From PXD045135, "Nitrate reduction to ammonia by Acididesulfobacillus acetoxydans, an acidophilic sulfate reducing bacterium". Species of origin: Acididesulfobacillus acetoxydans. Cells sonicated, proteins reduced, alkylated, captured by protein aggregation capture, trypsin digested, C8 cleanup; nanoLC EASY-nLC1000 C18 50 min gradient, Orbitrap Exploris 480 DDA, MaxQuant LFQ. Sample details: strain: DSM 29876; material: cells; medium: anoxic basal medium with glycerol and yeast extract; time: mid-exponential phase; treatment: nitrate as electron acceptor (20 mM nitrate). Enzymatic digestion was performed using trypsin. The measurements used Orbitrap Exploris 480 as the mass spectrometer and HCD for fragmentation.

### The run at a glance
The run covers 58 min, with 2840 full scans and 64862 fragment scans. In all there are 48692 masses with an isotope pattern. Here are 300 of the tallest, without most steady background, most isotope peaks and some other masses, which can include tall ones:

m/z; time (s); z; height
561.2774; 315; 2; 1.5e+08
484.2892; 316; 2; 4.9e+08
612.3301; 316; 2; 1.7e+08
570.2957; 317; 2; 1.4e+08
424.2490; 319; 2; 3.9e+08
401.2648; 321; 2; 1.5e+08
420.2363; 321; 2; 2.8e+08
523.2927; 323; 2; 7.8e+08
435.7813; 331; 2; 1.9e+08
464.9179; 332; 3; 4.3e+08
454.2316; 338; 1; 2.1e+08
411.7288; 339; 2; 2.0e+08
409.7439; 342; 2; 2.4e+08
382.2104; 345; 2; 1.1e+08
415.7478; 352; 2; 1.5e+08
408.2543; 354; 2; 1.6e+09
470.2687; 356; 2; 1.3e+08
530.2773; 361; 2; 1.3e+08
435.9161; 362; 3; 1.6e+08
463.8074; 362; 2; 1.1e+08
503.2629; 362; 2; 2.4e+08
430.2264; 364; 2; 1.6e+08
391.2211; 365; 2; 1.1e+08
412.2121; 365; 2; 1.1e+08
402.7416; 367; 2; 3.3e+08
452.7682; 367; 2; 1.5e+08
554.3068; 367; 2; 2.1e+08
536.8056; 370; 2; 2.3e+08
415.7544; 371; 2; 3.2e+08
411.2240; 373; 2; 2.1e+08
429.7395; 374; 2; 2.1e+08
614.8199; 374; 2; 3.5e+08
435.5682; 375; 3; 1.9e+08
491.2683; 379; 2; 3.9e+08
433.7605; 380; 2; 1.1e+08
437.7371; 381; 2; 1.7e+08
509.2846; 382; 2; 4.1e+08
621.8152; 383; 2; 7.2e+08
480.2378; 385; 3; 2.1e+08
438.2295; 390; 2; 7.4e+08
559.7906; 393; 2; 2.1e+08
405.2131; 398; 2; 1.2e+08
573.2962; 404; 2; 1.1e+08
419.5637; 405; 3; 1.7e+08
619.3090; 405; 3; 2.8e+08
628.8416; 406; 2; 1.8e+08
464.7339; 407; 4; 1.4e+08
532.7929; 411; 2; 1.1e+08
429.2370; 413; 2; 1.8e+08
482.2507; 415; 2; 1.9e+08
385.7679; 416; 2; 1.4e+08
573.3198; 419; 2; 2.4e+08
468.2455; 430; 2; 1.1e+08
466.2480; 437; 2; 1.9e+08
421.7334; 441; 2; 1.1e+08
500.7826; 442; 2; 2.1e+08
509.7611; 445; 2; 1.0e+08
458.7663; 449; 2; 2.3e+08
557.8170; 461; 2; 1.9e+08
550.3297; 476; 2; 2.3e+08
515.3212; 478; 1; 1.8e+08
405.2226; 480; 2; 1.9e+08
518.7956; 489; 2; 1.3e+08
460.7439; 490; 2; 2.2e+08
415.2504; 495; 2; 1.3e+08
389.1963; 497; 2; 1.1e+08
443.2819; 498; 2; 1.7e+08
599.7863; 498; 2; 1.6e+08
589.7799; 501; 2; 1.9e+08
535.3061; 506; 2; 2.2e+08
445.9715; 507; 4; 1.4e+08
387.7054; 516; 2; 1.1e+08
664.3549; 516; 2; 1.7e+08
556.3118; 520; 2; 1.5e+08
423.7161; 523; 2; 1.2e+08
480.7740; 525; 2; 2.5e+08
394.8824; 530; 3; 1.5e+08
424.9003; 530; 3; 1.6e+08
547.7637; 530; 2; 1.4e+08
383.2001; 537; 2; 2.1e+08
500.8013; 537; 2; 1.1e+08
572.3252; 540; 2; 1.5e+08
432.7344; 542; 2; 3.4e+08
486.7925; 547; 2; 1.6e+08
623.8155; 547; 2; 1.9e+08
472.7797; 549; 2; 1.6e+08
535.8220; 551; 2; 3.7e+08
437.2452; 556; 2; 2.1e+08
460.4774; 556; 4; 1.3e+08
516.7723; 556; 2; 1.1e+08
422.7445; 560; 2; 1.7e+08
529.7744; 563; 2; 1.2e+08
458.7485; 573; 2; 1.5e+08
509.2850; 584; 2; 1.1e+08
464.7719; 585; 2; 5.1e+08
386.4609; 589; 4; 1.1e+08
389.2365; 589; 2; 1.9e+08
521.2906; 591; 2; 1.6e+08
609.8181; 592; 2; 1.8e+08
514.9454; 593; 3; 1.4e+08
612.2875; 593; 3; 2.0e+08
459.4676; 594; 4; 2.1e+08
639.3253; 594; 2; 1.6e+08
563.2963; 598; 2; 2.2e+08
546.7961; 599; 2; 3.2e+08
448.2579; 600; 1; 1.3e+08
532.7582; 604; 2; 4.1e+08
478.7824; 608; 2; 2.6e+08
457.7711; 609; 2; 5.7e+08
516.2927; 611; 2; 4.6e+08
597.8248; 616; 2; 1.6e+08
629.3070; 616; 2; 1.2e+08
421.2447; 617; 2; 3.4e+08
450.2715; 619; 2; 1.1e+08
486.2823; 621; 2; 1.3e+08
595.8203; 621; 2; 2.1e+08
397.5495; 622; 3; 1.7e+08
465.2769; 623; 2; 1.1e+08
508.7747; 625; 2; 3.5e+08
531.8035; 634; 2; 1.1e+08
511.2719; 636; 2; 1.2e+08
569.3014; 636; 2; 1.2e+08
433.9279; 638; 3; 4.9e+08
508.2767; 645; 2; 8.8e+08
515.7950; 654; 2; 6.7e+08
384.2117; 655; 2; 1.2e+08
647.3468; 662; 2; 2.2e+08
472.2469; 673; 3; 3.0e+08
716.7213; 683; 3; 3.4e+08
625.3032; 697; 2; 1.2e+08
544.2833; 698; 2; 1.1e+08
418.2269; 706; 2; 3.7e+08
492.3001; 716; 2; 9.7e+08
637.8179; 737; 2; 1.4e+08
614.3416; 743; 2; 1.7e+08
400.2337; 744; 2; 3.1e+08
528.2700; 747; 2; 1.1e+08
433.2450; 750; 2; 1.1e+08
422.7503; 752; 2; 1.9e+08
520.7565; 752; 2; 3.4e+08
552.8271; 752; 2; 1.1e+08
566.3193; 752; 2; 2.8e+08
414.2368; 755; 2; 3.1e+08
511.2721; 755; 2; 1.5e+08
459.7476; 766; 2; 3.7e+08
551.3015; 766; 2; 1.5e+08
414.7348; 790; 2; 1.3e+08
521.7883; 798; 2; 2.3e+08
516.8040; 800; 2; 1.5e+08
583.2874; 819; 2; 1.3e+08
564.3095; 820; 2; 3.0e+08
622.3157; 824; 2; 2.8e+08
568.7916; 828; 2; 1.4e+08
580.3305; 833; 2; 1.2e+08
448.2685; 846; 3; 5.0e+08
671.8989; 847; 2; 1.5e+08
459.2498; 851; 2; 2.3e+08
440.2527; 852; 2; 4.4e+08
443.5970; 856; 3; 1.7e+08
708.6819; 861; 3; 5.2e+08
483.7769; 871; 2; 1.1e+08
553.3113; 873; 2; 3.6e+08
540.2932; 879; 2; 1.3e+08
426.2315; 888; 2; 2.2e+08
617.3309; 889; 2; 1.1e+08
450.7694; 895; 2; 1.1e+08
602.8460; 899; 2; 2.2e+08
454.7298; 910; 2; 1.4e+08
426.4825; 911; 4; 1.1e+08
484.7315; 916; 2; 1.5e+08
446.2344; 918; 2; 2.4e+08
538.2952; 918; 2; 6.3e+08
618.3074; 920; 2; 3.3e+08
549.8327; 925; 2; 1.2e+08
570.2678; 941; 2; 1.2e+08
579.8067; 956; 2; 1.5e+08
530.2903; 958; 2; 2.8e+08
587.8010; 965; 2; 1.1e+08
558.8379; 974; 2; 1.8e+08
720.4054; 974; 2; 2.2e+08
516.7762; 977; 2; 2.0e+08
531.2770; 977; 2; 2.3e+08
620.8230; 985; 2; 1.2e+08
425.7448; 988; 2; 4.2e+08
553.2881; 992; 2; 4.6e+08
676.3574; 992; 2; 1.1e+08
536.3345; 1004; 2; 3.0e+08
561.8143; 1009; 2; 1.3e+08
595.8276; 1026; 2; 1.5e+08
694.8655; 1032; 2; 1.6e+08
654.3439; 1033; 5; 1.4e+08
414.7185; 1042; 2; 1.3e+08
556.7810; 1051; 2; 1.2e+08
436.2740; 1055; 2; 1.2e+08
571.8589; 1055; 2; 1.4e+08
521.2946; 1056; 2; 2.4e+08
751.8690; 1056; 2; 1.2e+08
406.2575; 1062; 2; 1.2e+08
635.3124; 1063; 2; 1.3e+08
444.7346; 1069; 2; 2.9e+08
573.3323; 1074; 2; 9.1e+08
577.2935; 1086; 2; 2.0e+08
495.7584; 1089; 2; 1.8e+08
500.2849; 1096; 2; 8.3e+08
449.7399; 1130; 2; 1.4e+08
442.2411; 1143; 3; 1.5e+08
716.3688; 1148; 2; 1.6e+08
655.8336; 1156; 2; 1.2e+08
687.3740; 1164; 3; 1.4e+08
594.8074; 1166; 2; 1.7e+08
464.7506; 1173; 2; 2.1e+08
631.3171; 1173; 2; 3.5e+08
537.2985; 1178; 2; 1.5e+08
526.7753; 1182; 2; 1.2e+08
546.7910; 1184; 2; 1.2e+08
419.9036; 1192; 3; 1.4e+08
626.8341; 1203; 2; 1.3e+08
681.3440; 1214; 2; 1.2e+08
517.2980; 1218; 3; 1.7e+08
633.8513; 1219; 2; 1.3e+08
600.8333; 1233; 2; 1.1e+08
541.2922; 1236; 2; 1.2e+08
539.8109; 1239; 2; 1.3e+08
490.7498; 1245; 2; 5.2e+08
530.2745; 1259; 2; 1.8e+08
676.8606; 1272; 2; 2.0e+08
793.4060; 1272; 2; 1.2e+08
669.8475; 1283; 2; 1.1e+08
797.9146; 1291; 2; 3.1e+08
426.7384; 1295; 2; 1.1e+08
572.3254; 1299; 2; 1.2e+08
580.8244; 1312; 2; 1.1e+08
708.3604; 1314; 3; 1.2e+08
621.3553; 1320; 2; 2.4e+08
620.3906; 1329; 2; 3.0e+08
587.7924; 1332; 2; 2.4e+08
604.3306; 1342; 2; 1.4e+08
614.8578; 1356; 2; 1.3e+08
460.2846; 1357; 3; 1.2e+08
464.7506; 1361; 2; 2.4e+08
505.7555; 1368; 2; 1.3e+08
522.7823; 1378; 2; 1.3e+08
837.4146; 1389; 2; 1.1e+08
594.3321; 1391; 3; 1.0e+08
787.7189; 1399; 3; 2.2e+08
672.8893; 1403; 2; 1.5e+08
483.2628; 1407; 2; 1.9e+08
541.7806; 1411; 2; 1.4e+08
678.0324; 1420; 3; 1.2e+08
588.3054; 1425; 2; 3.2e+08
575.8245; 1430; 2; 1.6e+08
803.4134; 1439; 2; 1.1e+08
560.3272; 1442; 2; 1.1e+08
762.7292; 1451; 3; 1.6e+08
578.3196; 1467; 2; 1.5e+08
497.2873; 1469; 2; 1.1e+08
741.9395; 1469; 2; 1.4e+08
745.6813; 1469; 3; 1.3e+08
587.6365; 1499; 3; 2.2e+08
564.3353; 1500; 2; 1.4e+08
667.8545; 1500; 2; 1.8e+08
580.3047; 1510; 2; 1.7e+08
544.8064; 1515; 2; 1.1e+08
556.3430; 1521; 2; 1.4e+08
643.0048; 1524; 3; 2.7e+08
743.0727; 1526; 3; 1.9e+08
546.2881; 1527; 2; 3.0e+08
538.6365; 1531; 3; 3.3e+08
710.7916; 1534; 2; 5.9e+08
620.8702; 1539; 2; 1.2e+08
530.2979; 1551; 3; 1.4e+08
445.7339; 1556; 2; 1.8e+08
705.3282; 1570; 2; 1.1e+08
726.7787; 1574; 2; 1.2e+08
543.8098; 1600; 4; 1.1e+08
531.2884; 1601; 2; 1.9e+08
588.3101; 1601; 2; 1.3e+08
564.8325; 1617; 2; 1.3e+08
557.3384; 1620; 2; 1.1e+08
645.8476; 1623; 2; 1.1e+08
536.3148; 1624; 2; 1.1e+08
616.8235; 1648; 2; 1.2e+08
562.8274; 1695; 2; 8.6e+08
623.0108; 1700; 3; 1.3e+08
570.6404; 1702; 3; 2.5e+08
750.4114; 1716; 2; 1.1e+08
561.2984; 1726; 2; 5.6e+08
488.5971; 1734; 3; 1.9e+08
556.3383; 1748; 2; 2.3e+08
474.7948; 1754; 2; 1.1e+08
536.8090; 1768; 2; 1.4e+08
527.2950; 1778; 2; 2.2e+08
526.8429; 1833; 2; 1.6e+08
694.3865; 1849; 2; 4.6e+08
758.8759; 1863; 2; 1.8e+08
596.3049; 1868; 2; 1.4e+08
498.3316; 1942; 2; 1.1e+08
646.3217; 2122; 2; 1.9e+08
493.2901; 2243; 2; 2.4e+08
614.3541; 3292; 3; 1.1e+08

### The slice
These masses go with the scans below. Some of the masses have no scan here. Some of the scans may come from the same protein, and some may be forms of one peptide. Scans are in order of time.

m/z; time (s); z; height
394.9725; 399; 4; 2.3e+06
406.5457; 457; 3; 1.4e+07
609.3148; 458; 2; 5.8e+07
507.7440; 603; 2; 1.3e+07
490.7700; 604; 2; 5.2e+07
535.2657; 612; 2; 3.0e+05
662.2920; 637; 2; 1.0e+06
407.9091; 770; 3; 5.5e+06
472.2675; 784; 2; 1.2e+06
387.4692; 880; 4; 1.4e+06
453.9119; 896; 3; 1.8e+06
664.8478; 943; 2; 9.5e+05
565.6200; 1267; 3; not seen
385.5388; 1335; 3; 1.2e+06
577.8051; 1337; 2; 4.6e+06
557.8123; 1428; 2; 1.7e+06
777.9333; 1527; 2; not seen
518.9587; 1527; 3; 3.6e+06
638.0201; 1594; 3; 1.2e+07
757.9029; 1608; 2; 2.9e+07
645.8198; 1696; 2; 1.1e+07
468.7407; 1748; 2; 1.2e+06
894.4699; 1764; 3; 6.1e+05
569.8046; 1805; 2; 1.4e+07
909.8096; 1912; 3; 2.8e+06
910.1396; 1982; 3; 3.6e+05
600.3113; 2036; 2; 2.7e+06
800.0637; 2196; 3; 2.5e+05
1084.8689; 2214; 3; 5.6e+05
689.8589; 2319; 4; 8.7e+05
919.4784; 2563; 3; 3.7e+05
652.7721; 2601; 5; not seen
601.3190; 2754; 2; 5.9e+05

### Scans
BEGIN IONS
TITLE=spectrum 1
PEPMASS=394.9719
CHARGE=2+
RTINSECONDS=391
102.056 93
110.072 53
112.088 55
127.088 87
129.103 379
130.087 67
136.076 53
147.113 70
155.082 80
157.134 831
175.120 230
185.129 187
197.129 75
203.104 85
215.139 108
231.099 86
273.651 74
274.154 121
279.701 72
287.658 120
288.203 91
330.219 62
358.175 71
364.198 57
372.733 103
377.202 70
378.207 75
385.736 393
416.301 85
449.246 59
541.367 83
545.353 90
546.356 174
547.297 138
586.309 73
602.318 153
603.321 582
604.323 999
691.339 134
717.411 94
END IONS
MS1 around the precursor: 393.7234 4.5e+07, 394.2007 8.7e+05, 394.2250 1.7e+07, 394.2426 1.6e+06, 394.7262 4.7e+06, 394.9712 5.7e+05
Annotation: nothing assigned
Rank 1: no reliable match

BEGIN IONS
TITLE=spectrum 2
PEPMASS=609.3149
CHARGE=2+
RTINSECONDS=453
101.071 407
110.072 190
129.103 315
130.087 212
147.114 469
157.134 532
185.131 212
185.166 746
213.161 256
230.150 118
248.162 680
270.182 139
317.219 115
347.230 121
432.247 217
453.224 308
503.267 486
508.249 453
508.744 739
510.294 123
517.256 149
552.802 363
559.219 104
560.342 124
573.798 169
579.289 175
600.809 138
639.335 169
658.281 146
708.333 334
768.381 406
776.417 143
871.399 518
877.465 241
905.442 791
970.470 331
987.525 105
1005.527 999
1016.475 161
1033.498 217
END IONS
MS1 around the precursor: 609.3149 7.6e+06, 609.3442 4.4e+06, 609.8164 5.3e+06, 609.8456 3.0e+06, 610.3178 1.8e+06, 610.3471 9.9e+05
Annotation:
147.11 → y_1 +K
248.16 → y_2 +T
347.23 → y_3 +V
510.29 → y_4 +Y
639.34 → y_5 +E
768.38 → y_6 +E
905.44 → y_7 +H
453.22 → y_7++
1033.50 → y_8 +Q
517.26 → y_8++
573.80 → y_9++ +L
185.13 → b_2 +AL
579.29 → b_5 +QHE
708.33 → b_6 +E
871.40 → b_7 +Y
970.47 → b_8 +V
129.10 → y_1-H2O
130.09 → y_1-NH3
230.15 → y_2-H2O
1016.48 → y_8-NH3
508.25 → y_8-H2O++
508.74 → y_8-NH3++
157.13 → a_2
600.81 → prec-NH3++
559.22 → internal HEEY
101.07 → imm Q
110.07 → imm H
Rank 1: ALQHEEYVTK
Confidence in the match: 99%
Lower-ranked matches: none

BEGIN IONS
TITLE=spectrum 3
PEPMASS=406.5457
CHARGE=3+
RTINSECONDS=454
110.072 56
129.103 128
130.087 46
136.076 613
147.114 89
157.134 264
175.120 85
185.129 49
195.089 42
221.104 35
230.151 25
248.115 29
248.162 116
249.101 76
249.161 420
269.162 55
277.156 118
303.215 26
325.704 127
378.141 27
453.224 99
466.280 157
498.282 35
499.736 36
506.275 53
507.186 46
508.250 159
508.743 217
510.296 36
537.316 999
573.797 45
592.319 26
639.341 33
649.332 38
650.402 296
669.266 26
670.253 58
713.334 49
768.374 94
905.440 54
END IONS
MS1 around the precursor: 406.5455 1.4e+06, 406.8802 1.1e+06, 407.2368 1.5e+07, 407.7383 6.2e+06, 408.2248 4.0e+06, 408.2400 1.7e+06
Same neutral mass as scan 2, in a different charge state and at about the same time. Shared peaks include that scan's y_1, y_2, y_4, y_5, y_6, y_7, y_7++ and y_9++.
Annotation:
147.11 → y_1 +K
248.16 → y_2 +T
510.30 → y_4 +YV
639.34 → y_5 +E
768.37 → y_6 +E
905.44 → y_7 +H
453.22 → y_7++
573.80 → y_9++ +LQ
185.13 → b_2 +AL
129.10 → y_1-H2O
130.09 → y_1-NH3
230.15 → y_2-H2O
508.25 → y_8-H2O++
508.74 → y_8-NH3++
157.13 → a_2
110.07 → imm H
136.08 → imm Y
Rank 1: ALQHEEYVTK
Confidence in the match: 99%
Lower-ranked matches: none

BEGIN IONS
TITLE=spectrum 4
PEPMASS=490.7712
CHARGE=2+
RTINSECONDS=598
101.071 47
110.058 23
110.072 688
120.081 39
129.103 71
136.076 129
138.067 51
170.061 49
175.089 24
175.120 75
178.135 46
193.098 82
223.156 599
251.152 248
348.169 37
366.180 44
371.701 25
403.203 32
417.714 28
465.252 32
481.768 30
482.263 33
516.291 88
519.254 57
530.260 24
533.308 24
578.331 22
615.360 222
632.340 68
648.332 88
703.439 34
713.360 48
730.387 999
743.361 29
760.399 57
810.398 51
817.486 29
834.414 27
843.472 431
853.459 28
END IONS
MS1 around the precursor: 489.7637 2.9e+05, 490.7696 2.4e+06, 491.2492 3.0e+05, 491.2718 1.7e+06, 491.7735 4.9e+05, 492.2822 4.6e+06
Annotation:
175.12 → y_1 +R
403.20 → y_3 +NN
516.29 → y_4 +L
615.36 → y_5 +V
730.39 → y_6 +D
843.47 → y_7 +I
251.15 → b_2 +HI
366.18 → b_3 +D
465.25 → b_4 +V
578.33 → b_5 +L
713.36 → y_6-NH3
348.17 → b_3-H2O
223.16 → a_2
481.77 → prec-H2O++
110.07 → imm H
Rank 1: HIDVLNNR
Confidence in the match: 99%
Lower-ranked matches: none

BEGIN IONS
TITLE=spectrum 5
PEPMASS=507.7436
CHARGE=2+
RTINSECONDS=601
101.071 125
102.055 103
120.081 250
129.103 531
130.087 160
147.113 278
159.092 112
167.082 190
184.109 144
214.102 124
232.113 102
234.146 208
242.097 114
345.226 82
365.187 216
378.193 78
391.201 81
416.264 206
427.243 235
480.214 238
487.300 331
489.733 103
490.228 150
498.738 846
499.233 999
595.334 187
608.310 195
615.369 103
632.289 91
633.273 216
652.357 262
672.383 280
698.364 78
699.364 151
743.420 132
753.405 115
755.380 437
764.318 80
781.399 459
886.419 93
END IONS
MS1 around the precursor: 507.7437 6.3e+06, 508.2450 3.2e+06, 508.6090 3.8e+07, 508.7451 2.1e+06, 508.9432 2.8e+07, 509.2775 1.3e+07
Annotation:
147.11 → y_1 +K
234.15 → y_2 +S
365.19 → y_3 +M
480.21 → y_4 +D
608.31 → y_5 +K
755.38 → y_6 +F
378.19 → y_6++
886.42 → y_7 +M
129.10 → y_1-H2O
130.09 → y_1-NH3
242.10 → b_2-H2O
632.29 → b_5-H2O
633.27 → b_5-NH3
764.32 → b_6-NH3
101.07 → a_1
232.11 → a_2
498.74 → prec-H2O++
499.23 → prec-NH3++
391.20 → internal FKD
120.08 → imm F
Rank 1: QMFKDMSK
Confidence in the match: 99%
Lower-ranked matches: none
Likely interfering peptide: RAQAPAGEAGQAAGRI, 3+, precursor 508.61. Ions: y_3 345.23, y_4 416.26, b_4 427.24, y_5 487.30, b_6 595.33, b_7 652.36, y_7 672.38, y_8 743.42, b_8 781.40

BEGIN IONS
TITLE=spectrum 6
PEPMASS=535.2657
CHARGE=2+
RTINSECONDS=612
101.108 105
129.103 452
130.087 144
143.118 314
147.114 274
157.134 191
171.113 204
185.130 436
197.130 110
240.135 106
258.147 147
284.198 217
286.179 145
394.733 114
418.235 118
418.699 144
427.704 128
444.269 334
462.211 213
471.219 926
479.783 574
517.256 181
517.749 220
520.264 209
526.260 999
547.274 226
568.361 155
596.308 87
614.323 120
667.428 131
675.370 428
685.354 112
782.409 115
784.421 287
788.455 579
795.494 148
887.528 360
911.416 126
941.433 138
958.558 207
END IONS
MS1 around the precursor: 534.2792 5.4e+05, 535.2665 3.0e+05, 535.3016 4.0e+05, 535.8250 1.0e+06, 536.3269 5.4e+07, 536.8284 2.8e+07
Annotation: nothing assigned
Rank 1: unidentified

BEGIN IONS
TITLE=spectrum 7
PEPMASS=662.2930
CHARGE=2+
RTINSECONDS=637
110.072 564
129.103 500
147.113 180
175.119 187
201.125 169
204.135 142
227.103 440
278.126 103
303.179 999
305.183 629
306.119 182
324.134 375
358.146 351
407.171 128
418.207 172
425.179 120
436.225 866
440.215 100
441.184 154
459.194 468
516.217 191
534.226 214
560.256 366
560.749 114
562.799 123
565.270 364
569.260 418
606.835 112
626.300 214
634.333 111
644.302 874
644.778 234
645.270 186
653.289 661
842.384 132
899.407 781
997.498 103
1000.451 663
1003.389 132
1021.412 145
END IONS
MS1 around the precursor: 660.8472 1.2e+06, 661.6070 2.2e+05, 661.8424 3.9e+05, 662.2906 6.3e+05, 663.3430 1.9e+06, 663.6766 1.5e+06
Annotation:
175.12 → y_1 +R
303.18 → y_2 +Q
418.21 → y_3 +D
565.27 → y_4 +F
842.38 → y_6 +NY
899.41 → y_7 +G
1000.45 → y_8 +T
569.26 → y_9++ +H
324.13 → b_3 +EGH
425.18 → b_4 +T
1021.41 → b_9
560.26 → y_9-H2O++
560.75 → y_9-NH3++
306.12 → b_3-H2O
407.17 → b_4-H2O
1003.39 → b_9-H2O
653.29 → prec-H2O++
110.07 → imm H
Rank 1: EGHTGNYFDQR
Confidence in the match: 99%
Lower-ranked matches: none

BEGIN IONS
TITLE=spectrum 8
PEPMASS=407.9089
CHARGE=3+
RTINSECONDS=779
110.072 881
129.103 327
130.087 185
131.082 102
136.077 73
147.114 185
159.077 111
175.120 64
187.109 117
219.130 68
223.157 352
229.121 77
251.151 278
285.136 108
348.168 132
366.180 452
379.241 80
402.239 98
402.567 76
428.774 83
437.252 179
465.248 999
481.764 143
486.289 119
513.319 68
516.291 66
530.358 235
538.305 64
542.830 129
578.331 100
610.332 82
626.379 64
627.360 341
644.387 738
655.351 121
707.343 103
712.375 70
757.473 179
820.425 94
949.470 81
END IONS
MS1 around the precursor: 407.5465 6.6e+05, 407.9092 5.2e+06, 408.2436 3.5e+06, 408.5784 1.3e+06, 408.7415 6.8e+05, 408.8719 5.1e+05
Against scan 4, the neutral mass is about 241.18 Da heavier. The peaks in common include scan 4's b_2, b_3, b_4 and b_5. Moved by the same mass: scan 4's y_3 to 644.39 (y_5 here), y_4 to 757.47 (y_6 here).
Annotation:
147.11 → y_1 +K
644.39 → y_5
757.47 → y_6 +L
379.24 → y_6++
428.77 → y_7++ +V
486.29 → y_8++ +D
542.83 → y_9++ +I
251.15 → b_2 +HI
366.18 → b_3 +D
465.25 → b_4 +V
578.33 → b_5 +L
481.76 → b_8++ +NNR
538.31 → b_9++ +L
129.10 → y_1-H2O
130.09 → y_1-NH3
513.32 → y_4-NH3
627.36 → y_5-NH3
348.17 → b_3-H2O
223.16 → a_2
437.25 → a_4
402.24 → prec-NH3+++
229.12 → internal ID
110.07 → imm H
Rank 1: HIDVLNNRLK
Confidence in the match: 99%
Lower-ranked matches: none

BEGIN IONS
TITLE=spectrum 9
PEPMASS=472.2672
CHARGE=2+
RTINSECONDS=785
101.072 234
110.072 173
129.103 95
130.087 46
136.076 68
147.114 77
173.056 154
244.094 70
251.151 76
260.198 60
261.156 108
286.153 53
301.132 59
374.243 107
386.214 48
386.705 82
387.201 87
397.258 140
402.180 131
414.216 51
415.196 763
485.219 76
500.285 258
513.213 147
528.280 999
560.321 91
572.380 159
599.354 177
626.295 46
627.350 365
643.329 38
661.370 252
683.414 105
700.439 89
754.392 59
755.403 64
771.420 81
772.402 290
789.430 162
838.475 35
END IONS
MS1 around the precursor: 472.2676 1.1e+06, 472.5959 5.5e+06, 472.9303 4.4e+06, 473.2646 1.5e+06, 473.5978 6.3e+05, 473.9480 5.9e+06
Annotation:
147.11 → y_1 +K
261.16 → y_3 +GG
374.24 → y_4 +L
572.38 → y_6 +VV
700.44 → y_7 +Q
173.06 → b_2 +DG
244.09 → b_3 +A
129.10 → y_1-H2O
130.09 → y_1-NH3
683.41 → y_7-NH3
101.07 → imm Q
Rank 1: DGAQVVLGGK
Confidence in the match: 90%
Lower-ranked matches: none
Likely interfering peptide: REEIVQTYHLK, 3+, precursor 472.60. Ions: y_2 260.20, b_2 286.15, y_3 397.26, b_3 415.20, b_4 528.28, y_4 560.32, b_5 627.35, y_5 661.37, y_6 789.43

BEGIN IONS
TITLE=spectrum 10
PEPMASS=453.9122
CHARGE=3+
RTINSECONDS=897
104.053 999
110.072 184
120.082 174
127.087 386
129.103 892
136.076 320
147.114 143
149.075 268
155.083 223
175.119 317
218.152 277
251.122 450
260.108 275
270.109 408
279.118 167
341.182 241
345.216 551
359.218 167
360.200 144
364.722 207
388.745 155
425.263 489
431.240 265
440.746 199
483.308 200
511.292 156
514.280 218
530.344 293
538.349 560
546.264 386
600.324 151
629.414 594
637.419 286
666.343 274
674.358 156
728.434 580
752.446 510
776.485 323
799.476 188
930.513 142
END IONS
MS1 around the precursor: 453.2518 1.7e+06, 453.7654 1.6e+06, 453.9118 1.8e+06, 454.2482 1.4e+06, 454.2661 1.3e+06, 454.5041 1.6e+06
Annotation:
147.11 → y_1 +K
218.15 → y_2 +A
728.43 → y_7
364.72 → y_7++
799.48 → y_8 +A
930.51 → y_9 +M
260.11 → b_2 +MQ
514.28 → b_10++
129.10 → y_1-H2O
511.29 → internal PGKLD
104.05 → imm M
Rank 1: MQVAMAPGKLDAK
Confidence in the match: 99%
Lower-ranked matches: none
Likely interfering peptide: LVRNPHYFLKDAQGR, 4+, precursor 454.25. Ions: y_1 175.12, y_3 360.20, y_4 431.24, b_4 483.31, y_5 546.26

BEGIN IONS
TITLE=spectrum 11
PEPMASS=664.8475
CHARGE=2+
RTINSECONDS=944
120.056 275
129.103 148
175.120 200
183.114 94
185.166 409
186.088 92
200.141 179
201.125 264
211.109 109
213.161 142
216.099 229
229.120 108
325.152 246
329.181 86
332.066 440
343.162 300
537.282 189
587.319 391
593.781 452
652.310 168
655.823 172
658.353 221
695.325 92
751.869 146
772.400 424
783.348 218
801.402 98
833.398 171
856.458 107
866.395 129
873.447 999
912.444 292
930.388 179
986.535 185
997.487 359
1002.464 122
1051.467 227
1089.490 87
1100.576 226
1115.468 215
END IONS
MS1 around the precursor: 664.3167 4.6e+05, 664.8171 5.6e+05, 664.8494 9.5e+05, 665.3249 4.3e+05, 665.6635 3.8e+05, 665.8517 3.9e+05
Annotation:
175.12 → y_1 +R
587.32 → y_5
658.35 → y_6 +A
772.40 → y_7 +N
873.45 → y_8 +T
986.54 → y_9 +I
1100.58 → y_10 +N
229.12 → b_2 +EV
343.16 → b_3 +N
211.11 → b_2-H2O
325.15 → b_3-H2O
201.13 → a_2
329.18 → internal NIT
Rank 1: EVNITNAPEVSR
Confidence in the match: 99%
Lower-ranked matches: none
Likely interfering peptide: VIGQM[Oxidation]MDGYAAR, 2+, precursor 664.31. Ions: b_2 213.16, y_5 537.28, y_6 652.31, y_7 783.35, y_8 930.39, y_10 1115.47

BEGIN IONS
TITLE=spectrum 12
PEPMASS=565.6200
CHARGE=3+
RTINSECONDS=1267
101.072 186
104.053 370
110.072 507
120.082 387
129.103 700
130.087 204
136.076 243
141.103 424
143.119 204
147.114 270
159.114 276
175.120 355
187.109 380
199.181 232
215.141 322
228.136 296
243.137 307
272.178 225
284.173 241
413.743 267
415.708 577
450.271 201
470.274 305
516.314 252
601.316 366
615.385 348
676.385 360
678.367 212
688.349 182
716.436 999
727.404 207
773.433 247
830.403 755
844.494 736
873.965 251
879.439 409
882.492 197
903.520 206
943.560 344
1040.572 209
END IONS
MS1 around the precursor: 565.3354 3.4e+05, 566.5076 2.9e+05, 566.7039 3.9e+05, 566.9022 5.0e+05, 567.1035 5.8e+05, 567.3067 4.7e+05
Annotation:
147.11 → y_1 +K
284.17 → y_2 +H
879.44 → y_7
470.27 → b_4
601.32 → b_5 +M
688.35 → b_6 +S
129.10 → y_1-H2O
130.09 → y_1-NH3
101.07 → imm Q
104.05 → imm M
110.07 → imm H
120.08 → imm F
Rank 1: KNNLMSQSDFFVHK
Confidence in the match: 90%
Lower-ranked matches: none

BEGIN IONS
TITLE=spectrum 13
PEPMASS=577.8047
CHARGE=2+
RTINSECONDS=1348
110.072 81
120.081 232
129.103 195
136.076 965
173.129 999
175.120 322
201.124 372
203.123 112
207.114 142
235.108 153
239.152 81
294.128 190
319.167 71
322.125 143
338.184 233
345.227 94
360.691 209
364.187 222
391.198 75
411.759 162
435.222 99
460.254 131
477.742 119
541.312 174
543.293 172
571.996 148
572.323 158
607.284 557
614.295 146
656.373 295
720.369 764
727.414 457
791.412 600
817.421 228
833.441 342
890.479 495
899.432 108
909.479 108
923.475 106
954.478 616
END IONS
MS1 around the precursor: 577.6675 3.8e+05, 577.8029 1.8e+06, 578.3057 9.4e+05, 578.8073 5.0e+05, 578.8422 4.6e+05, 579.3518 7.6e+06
Annotation:
175.12 → y_1 +R
345.23 → y_3 +VA
460.25 → y_4 +D
607.28 → y_5 +M[Oxidation]
720.37 → y_6 +I
360.69 → y_6++
791.41 → y_7 +A
954.48 → y_8 +Y
477.74 → y_8++
201.12 → b_2 +SL
364.19 → b_3 +Y
435.22 → b_4 +A
543.29 → y_5-CH4SO
656.37 → y_6-CH4SO
727.41 → y_7-CH4SO
890.48 → y_8-CH4SO
173.13 → a_2
207.11 → internal YA-CO
235.11 → internal YA
136.08 → imm Y
Rank 1: SLYAIM[Oxidation]DVAR
Confidence in the match: 99%
Lower-ranked matches: none
Likely interfering peptide: VRLGDFEYR, 2+, precursor 577.80. Ions: y_2 338.18, b_5 541.31, y_4 614.30, b_7 817.42, y_7 899.43

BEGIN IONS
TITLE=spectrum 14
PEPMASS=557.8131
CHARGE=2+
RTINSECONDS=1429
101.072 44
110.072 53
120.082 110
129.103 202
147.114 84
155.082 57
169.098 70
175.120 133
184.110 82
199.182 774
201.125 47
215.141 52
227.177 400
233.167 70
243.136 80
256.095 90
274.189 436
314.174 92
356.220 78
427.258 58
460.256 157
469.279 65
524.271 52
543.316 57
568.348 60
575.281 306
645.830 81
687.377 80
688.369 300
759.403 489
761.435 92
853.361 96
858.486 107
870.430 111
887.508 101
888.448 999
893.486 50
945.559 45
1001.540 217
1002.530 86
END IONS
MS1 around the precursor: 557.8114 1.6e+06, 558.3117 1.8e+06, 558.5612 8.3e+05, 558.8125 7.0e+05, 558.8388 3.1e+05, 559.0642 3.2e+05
Annotation:
175.12 → y_1 +R
274.19 → y_2 +V
460.26 → y_4 +AD
575.28 → y_5 +D
688.37 → y_6 +L
759.40 → y_7 +A
888.45 → y_8 +E
1001.54 → y_9 +L
227.18 → b_2 +IL
356.22 → b_3 +E
427.26 → b_4 +A
870.43 → y_8-H2O
199.18 → a_2
215.14 → internal LE-CO
243.14 → internal LE
314.17 → internal LEA
Rank 1: ILEALDADVR
Confidence in the match: 99%
Lower-ranked matches: none

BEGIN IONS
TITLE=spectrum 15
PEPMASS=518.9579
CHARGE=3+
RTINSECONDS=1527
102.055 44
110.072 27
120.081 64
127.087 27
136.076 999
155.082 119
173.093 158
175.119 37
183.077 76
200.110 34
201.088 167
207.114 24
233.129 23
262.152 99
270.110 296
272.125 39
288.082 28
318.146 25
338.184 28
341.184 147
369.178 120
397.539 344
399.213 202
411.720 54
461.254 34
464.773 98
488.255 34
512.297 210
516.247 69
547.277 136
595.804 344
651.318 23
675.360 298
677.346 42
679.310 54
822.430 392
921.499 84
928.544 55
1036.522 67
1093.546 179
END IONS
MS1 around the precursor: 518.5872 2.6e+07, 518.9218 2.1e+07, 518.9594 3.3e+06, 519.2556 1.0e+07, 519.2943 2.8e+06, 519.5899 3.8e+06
Annotation:
928.54 → y_7
464.77 → y_7++
288.08 → b_3 +GDD
Rank 1: GDDILIPWDRVKK
Confidence in the match: 45%
Lower-ranked matches: none

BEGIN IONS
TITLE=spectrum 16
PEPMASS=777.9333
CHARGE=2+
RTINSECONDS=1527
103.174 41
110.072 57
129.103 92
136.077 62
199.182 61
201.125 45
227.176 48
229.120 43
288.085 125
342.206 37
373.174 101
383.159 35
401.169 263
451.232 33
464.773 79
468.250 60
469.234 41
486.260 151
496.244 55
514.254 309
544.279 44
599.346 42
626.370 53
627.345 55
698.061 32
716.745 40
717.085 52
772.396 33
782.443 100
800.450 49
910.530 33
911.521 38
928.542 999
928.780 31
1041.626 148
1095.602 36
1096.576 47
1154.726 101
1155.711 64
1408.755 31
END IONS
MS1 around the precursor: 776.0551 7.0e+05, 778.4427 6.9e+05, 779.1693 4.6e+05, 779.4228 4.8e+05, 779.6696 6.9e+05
Annotation:
928.54 → y_7
464.77 → y_7++
1041.63 → y_8 +I
288.09 → b_3 +GDD
401.17 → b_4 +I
514.25 → b_5 +L
627.35 → b_6 +I
1408.76 → b_12
129.10 → y_1-H2O
910.53 → y_7-H2O
911.52 → y_7-NH3
383.16 → b_4-H2O
496.24 → b_5-H2O
373.17 → a_4
486.26 → a_5
599.35 → a_6
199.18 → internal IL-CO
201.13 → internal DI-CO
227.18 → internal IL
229.12 → internal DI
342.21 → internal DIL
Rank 1: GDDILIPWDRVKK
Confidence in the match: 90%
Lower-ranked matches: none

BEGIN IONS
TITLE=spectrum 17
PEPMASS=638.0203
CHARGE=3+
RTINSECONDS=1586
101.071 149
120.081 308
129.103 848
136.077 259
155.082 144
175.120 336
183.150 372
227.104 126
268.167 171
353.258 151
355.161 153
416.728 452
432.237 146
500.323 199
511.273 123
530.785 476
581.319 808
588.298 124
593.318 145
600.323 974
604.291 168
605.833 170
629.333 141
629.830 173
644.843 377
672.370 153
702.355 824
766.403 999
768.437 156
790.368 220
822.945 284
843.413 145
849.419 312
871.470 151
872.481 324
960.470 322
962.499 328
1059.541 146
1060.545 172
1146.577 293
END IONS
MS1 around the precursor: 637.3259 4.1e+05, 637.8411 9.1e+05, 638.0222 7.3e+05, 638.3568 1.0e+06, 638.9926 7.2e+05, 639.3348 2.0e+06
Annotation:
175.12 → y_1 +R
416.73 → y_7++
530.79 → y_9++ +LD
588.30 → y_10++ +D
644.84 → y_11++ +L
702.36 → y_12++ +D
766.40 → y_13++ +K
822.95 → y_14++ +I
871.47 → y_15++ +P
581.32 → y_15+++
600.32 → y_16+++ +G
268.17 → b_3 +LGP
Rank 1: LGPIKDLDLDMERGAIR
Confidence in the match: 99%
Lower-ranked matches: none
Likely interfering peptide: KSVGLWGDAWR, 2+, precursor 637.84. Ions: y_3 432.24, y_5 604.29, y_6 790.37, y_8 960.47, y_9 1059.54, y_10 1146.58

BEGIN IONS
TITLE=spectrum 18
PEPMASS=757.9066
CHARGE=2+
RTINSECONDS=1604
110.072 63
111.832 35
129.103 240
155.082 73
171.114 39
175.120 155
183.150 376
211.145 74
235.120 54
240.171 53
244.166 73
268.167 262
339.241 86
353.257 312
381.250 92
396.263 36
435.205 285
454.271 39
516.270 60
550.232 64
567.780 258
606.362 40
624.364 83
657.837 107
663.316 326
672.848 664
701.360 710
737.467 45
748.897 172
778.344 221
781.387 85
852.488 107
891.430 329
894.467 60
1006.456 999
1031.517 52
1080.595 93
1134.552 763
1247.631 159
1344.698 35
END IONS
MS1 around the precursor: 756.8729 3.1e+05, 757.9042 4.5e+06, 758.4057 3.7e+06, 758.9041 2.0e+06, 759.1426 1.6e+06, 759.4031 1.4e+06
Against scan 17, this peptide measures about 397.24 Da lighter. Recurring here: that scan's b_3 and y_1. Shifted by that mass, divided by the ion's charge: that scan's y_13++ to 567.78 (y_9++ here), y_15++ to 672.85 (y_11++ here).
Annotation:
175.12 → y_1 +R
435.21 → y_3 +ME
550.23 → y_4 +D
663.32 → y_5 +L
778.34 → y_6 +D
891.43 → y_7 +L
1006.46 → y_8 +D
1134.55 → y_9 +K
567.78 → y_9++
1247.63 → y_10 +I
1344.70 → y_11 +P
672.85 → y_11++
701.36 → y_12++ +G
171.11 → b_2 +LG
268.17 → b_3 +P
381.25 → b_4 +I
852.49 → b_8
1080.60 → b_10 +LD
606.36 → b_6-H2O
240.17 → a_3
353.26 → a_4
748.90 → prec-H2O++
155.08 → internal GP
183.15 → internal PI-CO
211.15 → internal PI
339.24 → internal PIK
396.26 → internal GPIK
454.27 → internal PIKD
Rank 1: LGPIKDLDLDMER
Confidence in the match: 99%
Lower-ranked matches: none

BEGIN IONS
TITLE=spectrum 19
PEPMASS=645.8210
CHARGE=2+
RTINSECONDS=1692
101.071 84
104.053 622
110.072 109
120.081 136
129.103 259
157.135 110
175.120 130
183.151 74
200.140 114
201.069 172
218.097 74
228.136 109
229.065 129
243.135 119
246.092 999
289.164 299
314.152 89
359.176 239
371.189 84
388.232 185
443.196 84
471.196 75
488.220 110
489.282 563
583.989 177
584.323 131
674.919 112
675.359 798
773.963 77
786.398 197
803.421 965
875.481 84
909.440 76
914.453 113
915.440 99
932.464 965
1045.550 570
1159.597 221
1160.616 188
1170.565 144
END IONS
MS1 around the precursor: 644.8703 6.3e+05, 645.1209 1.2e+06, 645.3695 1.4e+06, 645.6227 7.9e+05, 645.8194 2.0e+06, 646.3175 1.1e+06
Annotation:
175.12 → y_1 +R
289.16 → y_3 +GG
388.23 → y_4 +V
489.28 → y_5 +T
675.36 → y_6 +W
803.42 → y_7 +Q
932.46 → y_8 +E
1045.55 → y_9 +L
1159.60 → y_10 +N
246.09 → b_2 +MN
359.18 → b_3 +L
488.22 → b_4 +E
786.40 → y_7-NH3
914.45 → y_8-H2O
915.44 → y_8-NH3
229.07 → b_2-NH3
471.20 → b_4-NH3
218.10 → a_2
200.14 → internal NL-CO
228.14 → internal NL
243.14 → internal LE
101.07 → imm Q
104.05 → imm M
Rank 1: MNLEQWTVGGR
Confidence in the match: 99%
Lower-ranked matches: none

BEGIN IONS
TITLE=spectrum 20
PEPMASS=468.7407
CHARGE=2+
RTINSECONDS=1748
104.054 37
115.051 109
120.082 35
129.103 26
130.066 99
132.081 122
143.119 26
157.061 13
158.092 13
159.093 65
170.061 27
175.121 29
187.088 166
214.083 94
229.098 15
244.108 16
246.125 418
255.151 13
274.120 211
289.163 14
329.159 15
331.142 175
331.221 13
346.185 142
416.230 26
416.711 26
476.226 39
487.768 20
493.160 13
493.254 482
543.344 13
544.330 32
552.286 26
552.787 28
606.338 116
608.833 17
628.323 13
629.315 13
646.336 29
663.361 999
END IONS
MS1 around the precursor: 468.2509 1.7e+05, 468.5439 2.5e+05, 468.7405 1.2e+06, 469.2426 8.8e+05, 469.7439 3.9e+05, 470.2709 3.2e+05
Annotation:
175.12 → y_1 +R
289.16 → y_3 +GG
346.19 → y_4 +G
493.25 → y_5 +F
606.34 → y_6 +I
663.36 → y_7 +G
274.12 → b_2 +SW
331.14 → b_3 +G
158.09 → y_1-NH3
329.16 → y_4-NH3
476.23 → y_5-NH3
646.34 → y_7-NH3
416.71 → y_8-NH3++
246.13 → a_2
115.05 → internal GG
244.11 → internal WG
120.08 → imm F
159.09 → imm W
Rank 1: SWGIFGGGR
Confidence in the match: 99%
Lower-ranked matches: none

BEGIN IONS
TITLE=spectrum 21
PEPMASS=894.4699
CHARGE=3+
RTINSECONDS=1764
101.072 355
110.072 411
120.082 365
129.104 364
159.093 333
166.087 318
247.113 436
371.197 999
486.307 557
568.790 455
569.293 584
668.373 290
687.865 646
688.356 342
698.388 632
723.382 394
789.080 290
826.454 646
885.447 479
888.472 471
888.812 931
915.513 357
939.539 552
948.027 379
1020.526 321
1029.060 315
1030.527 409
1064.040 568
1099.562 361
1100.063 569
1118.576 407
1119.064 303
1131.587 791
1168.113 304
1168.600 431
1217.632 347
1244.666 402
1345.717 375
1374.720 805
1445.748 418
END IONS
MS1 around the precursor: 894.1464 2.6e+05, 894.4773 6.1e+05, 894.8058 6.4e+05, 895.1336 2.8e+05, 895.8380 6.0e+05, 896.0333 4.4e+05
Annotation:
486.31 → y_4
698.39 → y_6 +PD
826.45 → y_7 +Q
939.54 → y_8 +I
1374.72 → y_12
687.87 → y_12++
1445.75 → y_13 +A
723.38 → y_13++
1020.53 → y_19++
1064.04 → y_20++ +S
1099.56 → y_21++ +A
371.20 → b_3 +IEQ
888.47 → prec-H2O+++
101.07 → imm Q
110.07 → imm H
120.08 → imm F
888.81 → prec-H2O+++ 13C
1100.06 → y_21++ 13C
Rank 1: IEQLASGGGYLFAPSNHIQPDLPTR
Confidence in the match: 90%
Lower-ranked matches: none
Likely interfering peptide: GIFHKDKLPNGQTLTDANVGQWIK, 3+, precursor 894.14. Ions: y_8 915.51, y_10 1131.59, y_11 1244.67, y_12 1345.72

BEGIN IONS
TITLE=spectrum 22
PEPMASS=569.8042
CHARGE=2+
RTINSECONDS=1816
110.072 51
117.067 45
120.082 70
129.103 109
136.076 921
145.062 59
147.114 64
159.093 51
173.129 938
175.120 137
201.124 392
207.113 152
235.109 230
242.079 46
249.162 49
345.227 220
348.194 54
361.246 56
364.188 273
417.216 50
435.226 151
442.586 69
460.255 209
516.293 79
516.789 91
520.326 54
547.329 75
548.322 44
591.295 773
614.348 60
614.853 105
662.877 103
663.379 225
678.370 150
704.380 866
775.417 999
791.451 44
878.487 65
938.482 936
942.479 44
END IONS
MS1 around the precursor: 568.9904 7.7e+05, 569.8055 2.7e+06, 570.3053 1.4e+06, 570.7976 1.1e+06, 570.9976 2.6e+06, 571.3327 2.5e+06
Relative to scan 13, this peptide measures about 16.00 Da lighter. The peaks in common include scan 13's b_2, b_3, b_4, y_1, y_3 and y_4. Shifted by that mass: that scan's y_5 to 591.30, y_6 to 704.38, y_7 to 775.42, y_8 to 938.48.
Annotation:
175.12 → y_1 +R
345.23 → y_3 +VA
460.26 → y_4 +D
591.30 → y_5 +M
704.38 → y_6 +I
775.42 → y_7 +A
938.48 → y_8 +Y
201.12 → b_2 +SL
364.19 → b_3 +Y
435.23 → b_4 +A
417.22 → b_4-H2O
173.13 → a_2
207.11 → internal YA-CO
235.11 → internal YA
348.19 → internal LYA
136.08 → imm Y
Rank 1: SLYAIMDVAR
Confidence in the match: 99%
Lower-ranked matches: none
Likely interfering peptide: GSDSIMWTLK, 2+, precursor 569.29. Ions: b_2 145.06, y_1 147.11, y_3 361.25, y_4 547.33, y_5 678.37, y_6 791.45, y_7 878.49

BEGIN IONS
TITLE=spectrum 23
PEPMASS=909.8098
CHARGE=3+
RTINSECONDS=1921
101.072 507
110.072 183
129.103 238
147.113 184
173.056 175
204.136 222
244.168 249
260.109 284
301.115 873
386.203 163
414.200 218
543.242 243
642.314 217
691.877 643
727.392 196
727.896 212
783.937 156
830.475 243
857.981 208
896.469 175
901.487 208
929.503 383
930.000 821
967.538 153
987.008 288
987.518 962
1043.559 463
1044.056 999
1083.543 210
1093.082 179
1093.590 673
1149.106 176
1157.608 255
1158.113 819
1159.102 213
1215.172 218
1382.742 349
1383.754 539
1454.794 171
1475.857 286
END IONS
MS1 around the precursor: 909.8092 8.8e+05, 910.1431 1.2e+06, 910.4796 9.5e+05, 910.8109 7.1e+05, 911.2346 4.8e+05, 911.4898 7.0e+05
Annotation:
147.11 → y_1 +K
204.14 → y_2 +G
1382.74 → y_14
691.88 → y_14++
727.39 → y_15++ +A
783.94 → y_16++ +L
929.50 → y_19++ +GSF
987.01 → y_20++ +D
1043.56 → y_21++ +L
1093.08 → y_22++ +V
1157.61 → y_23++ +E
173.06 → b_2 +GD
301.12 → b_3 +Q
414.20 → b_4 +I
543.24 → b_5 +E
642.31 → b_6 +V
129.10 → y_1-H2O
967.54 → y_10-H2O
1149.11 → y_23-NH3++
386.20 → a_4
101.07 → imm Q
727.90 → y_15++ 13C
930.00 → y_19++ 13C
1044.06 → y_21++ 13C
1383.75 → y_14 13C
Rank 1: GDQIEVLDGSFLAPGSRPNGEVTALGK
Confidence in the match: 90%
Lower-ranked matches: none

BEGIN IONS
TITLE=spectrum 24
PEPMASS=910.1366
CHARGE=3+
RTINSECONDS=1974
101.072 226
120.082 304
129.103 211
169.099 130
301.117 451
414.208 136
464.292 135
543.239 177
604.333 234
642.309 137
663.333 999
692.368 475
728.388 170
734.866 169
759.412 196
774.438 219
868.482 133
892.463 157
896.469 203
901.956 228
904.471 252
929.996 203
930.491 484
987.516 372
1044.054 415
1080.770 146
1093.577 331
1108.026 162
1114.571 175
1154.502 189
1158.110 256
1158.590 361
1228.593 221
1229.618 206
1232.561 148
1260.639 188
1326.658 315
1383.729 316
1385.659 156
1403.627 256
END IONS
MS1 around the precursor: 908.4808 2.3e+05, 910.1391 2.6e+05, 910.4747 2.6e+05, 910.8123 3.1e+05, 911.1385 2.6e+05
Relative to scan 23, the neutral mass is about 0.98 Da heavier. Shared peaks include scan 23's b_3, b_5 and b_6. Moved by the same mass, divided by the ion's charge: scan 23's y_14 to 1383.73, y_14++ to 692.37, y_19++ to 930.00, y_20++ to 987.52, y_21++ to 1044.05.
Annotation:
774.44 → y_8
1383.73 → y_14
692.37 → y_14++
930.00 → y_19++
987.52 → y_20++ +D
1044.05 → y_21++ +L
1093.58 → y_22++ +V
1158.11 → y_23++ +E
301.12 → b_3 +GDQ
543.24 → b_5 +IE
642.31 → b_6 +V
129.10 → y_1-H2O
892.46 → y_18-H2O++
904.47 → prec-NH3+++
101.07 → imm Q
120.08 → imm F
Rank 1: GDQIEVLDGSFLAPGSRPN[Deamidated]GEVTALGK
Confidence in the match: 85%
Lower-ranked matches: none

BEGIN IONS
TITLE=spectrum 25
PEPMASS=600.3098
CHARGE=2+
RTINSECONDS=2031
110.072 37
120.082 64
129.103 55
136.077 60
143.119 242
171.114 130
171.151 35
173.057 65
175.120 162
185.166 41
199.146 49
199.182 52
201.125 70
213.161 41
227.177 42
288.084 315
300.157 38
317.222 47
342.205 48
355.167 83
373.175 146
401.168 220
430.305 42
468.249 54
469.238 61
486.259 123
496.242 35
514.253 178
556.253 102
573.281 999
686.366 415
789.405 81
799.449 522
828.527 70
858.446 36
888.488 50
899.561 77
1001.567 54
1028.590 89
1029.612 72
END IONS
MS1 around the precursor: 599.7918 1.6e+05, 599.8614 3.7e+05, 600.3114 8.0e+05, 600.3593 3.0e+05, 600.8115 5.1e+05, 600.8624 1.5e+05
Relative to scan 16, this peptide measures about 355.25 Da lighter. Shared peaks include that scan's b_3, b_4 and b_5. Moved by the same mass: that scan's y_7 to 573.28 (y_4 here), y_8 to 686.37 (y_5 here).
Annotation:
175.12 → y_1 +R
573.28 → y_4 +PWD
686.37 → y_5 +I
799.45 → y_6 +L
173.06 → b_2 +GD
288.08 → b_3 +D
401.17 → b_4 +I
514.25 → b_5 +L
556.25 → y_4-NH3
496.24 → b_5-H2O
373.18 → a_4
486.26 → a_5
199.18 → internal IL-CO
227.18 → internal IL
342.21 → internal DIL
Rank 1: GDDILIPWDR
Confidence in the match: 99%
Lower-ranked matches: none

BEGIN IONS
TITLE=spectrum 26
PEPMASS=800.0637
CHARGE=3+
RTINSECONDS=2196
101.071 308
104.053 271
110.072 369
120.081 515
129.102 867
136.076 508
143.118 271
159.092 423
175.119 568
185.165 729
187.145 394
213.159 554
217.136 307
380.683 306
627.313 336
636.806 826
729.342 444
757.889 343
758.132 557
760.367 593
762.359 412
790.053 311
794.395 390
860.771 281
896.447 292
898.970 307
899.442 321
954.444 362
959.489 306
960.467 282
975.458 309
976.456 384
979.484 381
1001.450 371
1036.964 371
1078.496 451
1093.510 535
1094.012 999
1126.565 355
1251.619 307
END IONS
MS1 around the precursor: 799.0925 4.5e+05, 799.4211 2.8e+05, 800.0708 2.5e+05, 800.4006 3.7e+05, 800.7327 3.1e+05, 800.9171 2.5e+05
Annotation:
175.12 → y_1 +R
979.48 → y_9
1126.57 → y_10 +F
1001.45 → y_18++
1036.96 → y_19++ +A
1093.51 → y_20++ +L
729.34 → y_20+++
213.16 → b_2 +IV
185.17 → a_2
794.40 → prec-NH3+++
101.07 → imm Q
120.08 → imm F
1094.01 → y_20++ 13C
Rank 1: IVLAAIQEPPSDFSSPTDVFAR, carrying a calcium ion in place of two protons (+37.947 Da) at an undetermined site
Confidence in the match: 40%
Lower-ranked matches: none

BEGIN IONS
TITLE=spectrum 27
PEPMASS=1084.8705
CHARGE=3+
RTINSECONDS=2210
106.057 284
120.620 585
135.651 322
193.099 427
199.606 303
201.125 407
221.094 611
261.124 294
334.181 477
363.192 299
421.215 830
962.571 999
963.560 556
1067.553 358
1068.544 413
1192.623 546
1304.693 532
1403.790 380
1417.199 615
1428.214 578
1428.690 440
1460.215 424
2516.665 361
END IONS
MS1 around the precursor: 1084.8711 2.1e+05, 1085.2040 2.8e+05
Annotation: nothing assigned
Rank 1: no reliable match

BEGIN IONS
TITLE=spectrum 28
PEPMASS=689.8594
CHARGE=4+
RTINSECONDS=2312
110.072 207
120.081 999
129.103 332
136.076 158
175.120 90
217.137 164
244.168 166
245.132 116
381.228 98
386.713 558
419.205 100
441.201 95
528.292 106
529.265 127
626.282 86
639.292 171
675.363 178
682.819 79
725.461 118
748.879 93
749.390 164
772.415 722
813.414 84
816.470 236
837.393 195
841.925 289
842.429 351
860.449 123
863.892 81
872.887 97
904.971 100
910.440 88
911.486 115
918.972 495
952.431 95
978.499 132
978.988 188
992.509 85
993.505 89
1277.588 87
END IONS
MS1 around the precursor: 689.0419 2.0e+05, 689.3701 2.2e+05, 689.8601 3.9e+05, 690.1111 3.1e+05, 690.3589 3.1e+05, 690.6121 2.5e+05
Annotation:
244.17 → y_2 +PK
381.23 → y_3 +H
528.29 → y_4 +F
675.36 → y_5 +F
772.42 → y_6 +P
386.71 → y_6++
748.88 → b_13++
813.41 → b_14++ +E
841.93 → b_15++ +G
918.97 → b_17++ +PG
992.51 → b_18++ +F
129.10 → y_1-H2O
910.44 → b_17-NH3++
110.07 → imm H
120.08 → imm F
842.43 → b_15++ 13C
Rank 1: KLGQELDLFSLHDEGPGFPFFHPK selected as M+1
Confidence in the match: 90%
Lower-ranked matches: none

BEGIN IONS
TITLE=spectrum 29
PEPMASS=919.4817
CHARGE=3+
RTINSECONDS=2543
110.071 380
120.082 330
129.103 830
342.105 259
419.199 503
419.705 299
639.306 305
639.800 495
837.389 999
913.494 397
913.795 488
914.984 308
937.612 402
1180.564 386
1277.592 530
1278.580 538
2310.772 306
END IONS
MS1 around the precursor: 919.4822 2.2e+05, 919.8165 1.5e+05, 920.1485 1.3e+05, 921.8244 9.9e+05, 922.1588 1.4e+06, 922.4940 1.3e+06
Annotation:
837.39 → y_7
419.20 → y_7++
1277.59 → y_11
937.61 → b_9
913.80 → prec-NH3+++
110.07 → imm H
Rank 1: KIGVDVILVDAQDLPDLDPESPDHR
Confidence in the match: 60%
Lower-ranked matches: none

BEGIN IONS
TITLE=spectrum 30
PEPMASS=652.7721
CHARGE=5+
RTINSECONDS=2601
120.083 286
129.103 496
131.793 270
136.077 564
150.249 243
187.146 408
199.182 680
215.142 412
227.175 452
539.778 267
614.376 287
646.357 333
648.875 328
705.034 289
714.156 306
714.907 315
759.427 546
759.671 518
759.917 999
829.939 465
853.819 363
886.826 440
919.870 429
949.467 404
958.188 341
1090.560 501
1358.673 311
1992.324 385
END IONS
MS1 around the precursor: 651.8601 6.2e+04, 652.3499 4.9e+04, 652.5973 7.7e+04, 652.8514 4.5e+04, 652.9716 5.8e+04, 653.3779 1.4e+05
Annotation: nothing assigned
Rank 1: not identified

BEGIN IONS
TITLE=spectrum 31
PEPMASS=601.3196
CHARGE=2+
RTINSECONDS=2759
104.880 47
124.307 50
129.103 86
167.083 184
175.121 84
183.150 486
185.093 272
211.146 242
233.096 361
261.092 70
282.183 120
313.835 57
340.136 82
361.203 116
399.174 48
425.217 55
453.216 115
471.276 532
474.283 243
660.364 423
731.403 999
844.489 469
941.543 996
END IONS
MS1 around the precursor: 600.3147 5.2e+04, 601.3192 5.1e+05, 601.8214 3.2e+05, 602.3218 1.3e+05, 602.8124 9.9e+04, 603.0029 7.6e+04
Annotation:
175.12 → y_1 +R
361.20 → y_2 +W
474.28 → y_3 +L
660.36 → y_4 +W
731.40 → y_5 +A
844.49 → y_6 +L
941.54 → y_7 +P
471.28 → y_7++
261.09 → b_2 +EM
340.14 → b_3-H2O
453.22 → b_4-H2O
233.10 → a_2
183.15 → internal PL-CO
211.15 → internal PL
282.18 → internal PLA
Rank 1: EMPLAWLWR
Confidence in the match: 99%
Lower-ranked matches: none

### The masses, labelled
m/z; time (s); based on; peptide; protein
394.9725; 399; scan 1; no label; -
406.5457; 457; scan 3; ALQHEEYVTK; Ferritin (A0A8S0W638)
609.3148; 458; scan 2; ALQHEEYVTK; Ferritin (A0A8S0W638)
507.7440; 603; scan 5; QMFKDMSK; Ferritin-related protein (A0A8S0WP70)
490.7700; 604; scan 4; HIDVLNNR; Ferritin-related protein (A0A8S0WP70)
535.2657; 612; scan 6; no label; -
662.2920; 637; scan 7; EGHTGNYFDQR; Uroporphyrinogen decarboxylase (A0A8S0WN06)
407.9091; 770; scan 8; HIDVLNNRLK; Ferritin-related protein (A0A8S0WP70)
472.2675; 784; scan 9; DGAQVVLGGK; Aldehyde dehydrogenase family (A0A8S0XWW4)
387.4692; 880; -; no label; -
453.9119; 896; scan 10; MQVAMAPGKLDAK; Alkylhydroperoxidase AhpD core domain protein (A0A8S0Y323)
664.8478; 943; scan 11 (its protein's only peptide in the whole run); EVNITNAPEVSR; dTDP-4-dehydrorhamnose reductase (A0A8S0X3H7) (rests on one peptide)
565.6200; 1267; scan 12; KNNLMSQSDFFVHK; Na+/solute symporter (A0A8S0Y034)
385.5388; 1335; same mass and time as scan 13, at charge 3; SLYAIM[Oxidation]DVAR; Ferritin (A0A8S0W638)
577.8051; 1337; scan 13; SLYAIM[Oxidation]DVAR; Ferritin (A0A8S0W638)
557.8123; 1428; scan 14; ILEALDADVR; Uroporphyrinogen decarboxylase (A0A8S0WN06)
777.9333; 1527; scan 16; GDDILIPWDRVKK; Sporulation protein, YlmC/YmxH (A0A8S0W563)
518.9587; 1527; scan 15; GDDILIPWDRVKK (only a guess); Sporulation protein, YlmC/YmxH (A0A8S0W563), if the peptide is right
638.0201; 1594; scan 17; LGPIKDLDLDMERGAIR; Sporulation protein, YlmC/YmxH (A0A8S0W563)
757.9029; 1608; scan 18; LGPIKDLDLDMER; Sporulation protein, YlmC/YmxH (A0A8S0W563)
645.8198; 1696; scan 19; MNLEQWTVGGR; Na+/solute symporter (A0A8S0Y034)
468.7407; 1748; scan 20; SWGIFGGGR; Sporulation protein, YlmC/YmxH (A0A8S0W563)
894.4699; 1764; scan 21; IEQLASGGGYLFAPSNHIQPDLPTR; Uroporphyrinogen decarboxylase (A0A8S0WN06)
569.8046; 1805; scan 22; SLYAIMDVAR; Ferritin (A0A8S0W638)
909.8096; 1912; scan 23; GDQIEVLDGSFLAPGSRPNGEVTALGK; Fumarylacetoacetate (FAA) hydrolase family (A0A8S0W7S2)
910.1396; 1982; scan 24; GDQIEVLDGSFLAPGSRPN[Deamidated]GEVTALGK; Fumarylacetoacetate (FAA) hydrolase family (A0A8S0W7S2)
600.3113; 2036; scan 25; GDDILIPWDR; Sporulation protein, YlmC/YmxH (A0A8S0W563)
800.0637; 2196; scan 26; IVLAAIQEPPSDFSSPTDVFAR + a calcium ion in place of two protons (+37.947 Da) (site open) (only a guess); Ferritin (A0A8S0W638), if the peptide is right
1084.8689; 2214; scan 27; no label; -
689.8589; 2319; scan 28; KLGQELDLFSLHDEGPGFPFFHPK selected as M+1; thrS
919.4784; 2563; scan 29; KIGVDVILVDAQDLPDLDPESPDHR (uncertain); Sporulation protein, YlmC/YmxH (A0A8S0W563), if the peptide is right
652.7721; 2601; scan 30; no label; -
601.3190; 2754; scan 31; EMPLAWLWR; S-adenosyl-L-methionine-dependent methyltransferase (A0A8S0XZ05)

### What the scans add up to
- Scans 2, 3, 13 and 22: 2 peptides of Ferritin (DEACI_0081, A0A8S0W638). These scans cover residues 90-109 of its 175 residues. Scan 26 may belong here too.
- Scans 4, 5 and 8: 3 peptides of Ferritin-related protein (DEACI_2402, A0A8S0WP70). These scans cover residues 35-42 and 47-56 of its 70 residues.
- Scans 7, 14 and 21: 3 peptides of Uroporphyrinogen decarboxylase (DEACI_1567, A0A8S0WN06). These scans cover residues 53-73 and 333-357 of its 377 residues.
- Scans 12 and 19: 2 peptides of Na+/solute symporter (DEACI_0804, A0A8S0Y034). These scans cover residues 28-38 and 100-113 of its 493 residues.
- Scans 16, 17, 18, 20 and 25: 5 peptides of Sporulation protein, YlmC/YmxH (DEACI_0179, A0A8S0W563). These scans cover residues 20-36 and 46-67 of its 91 residues. Scans 15 and 29 may belong here too.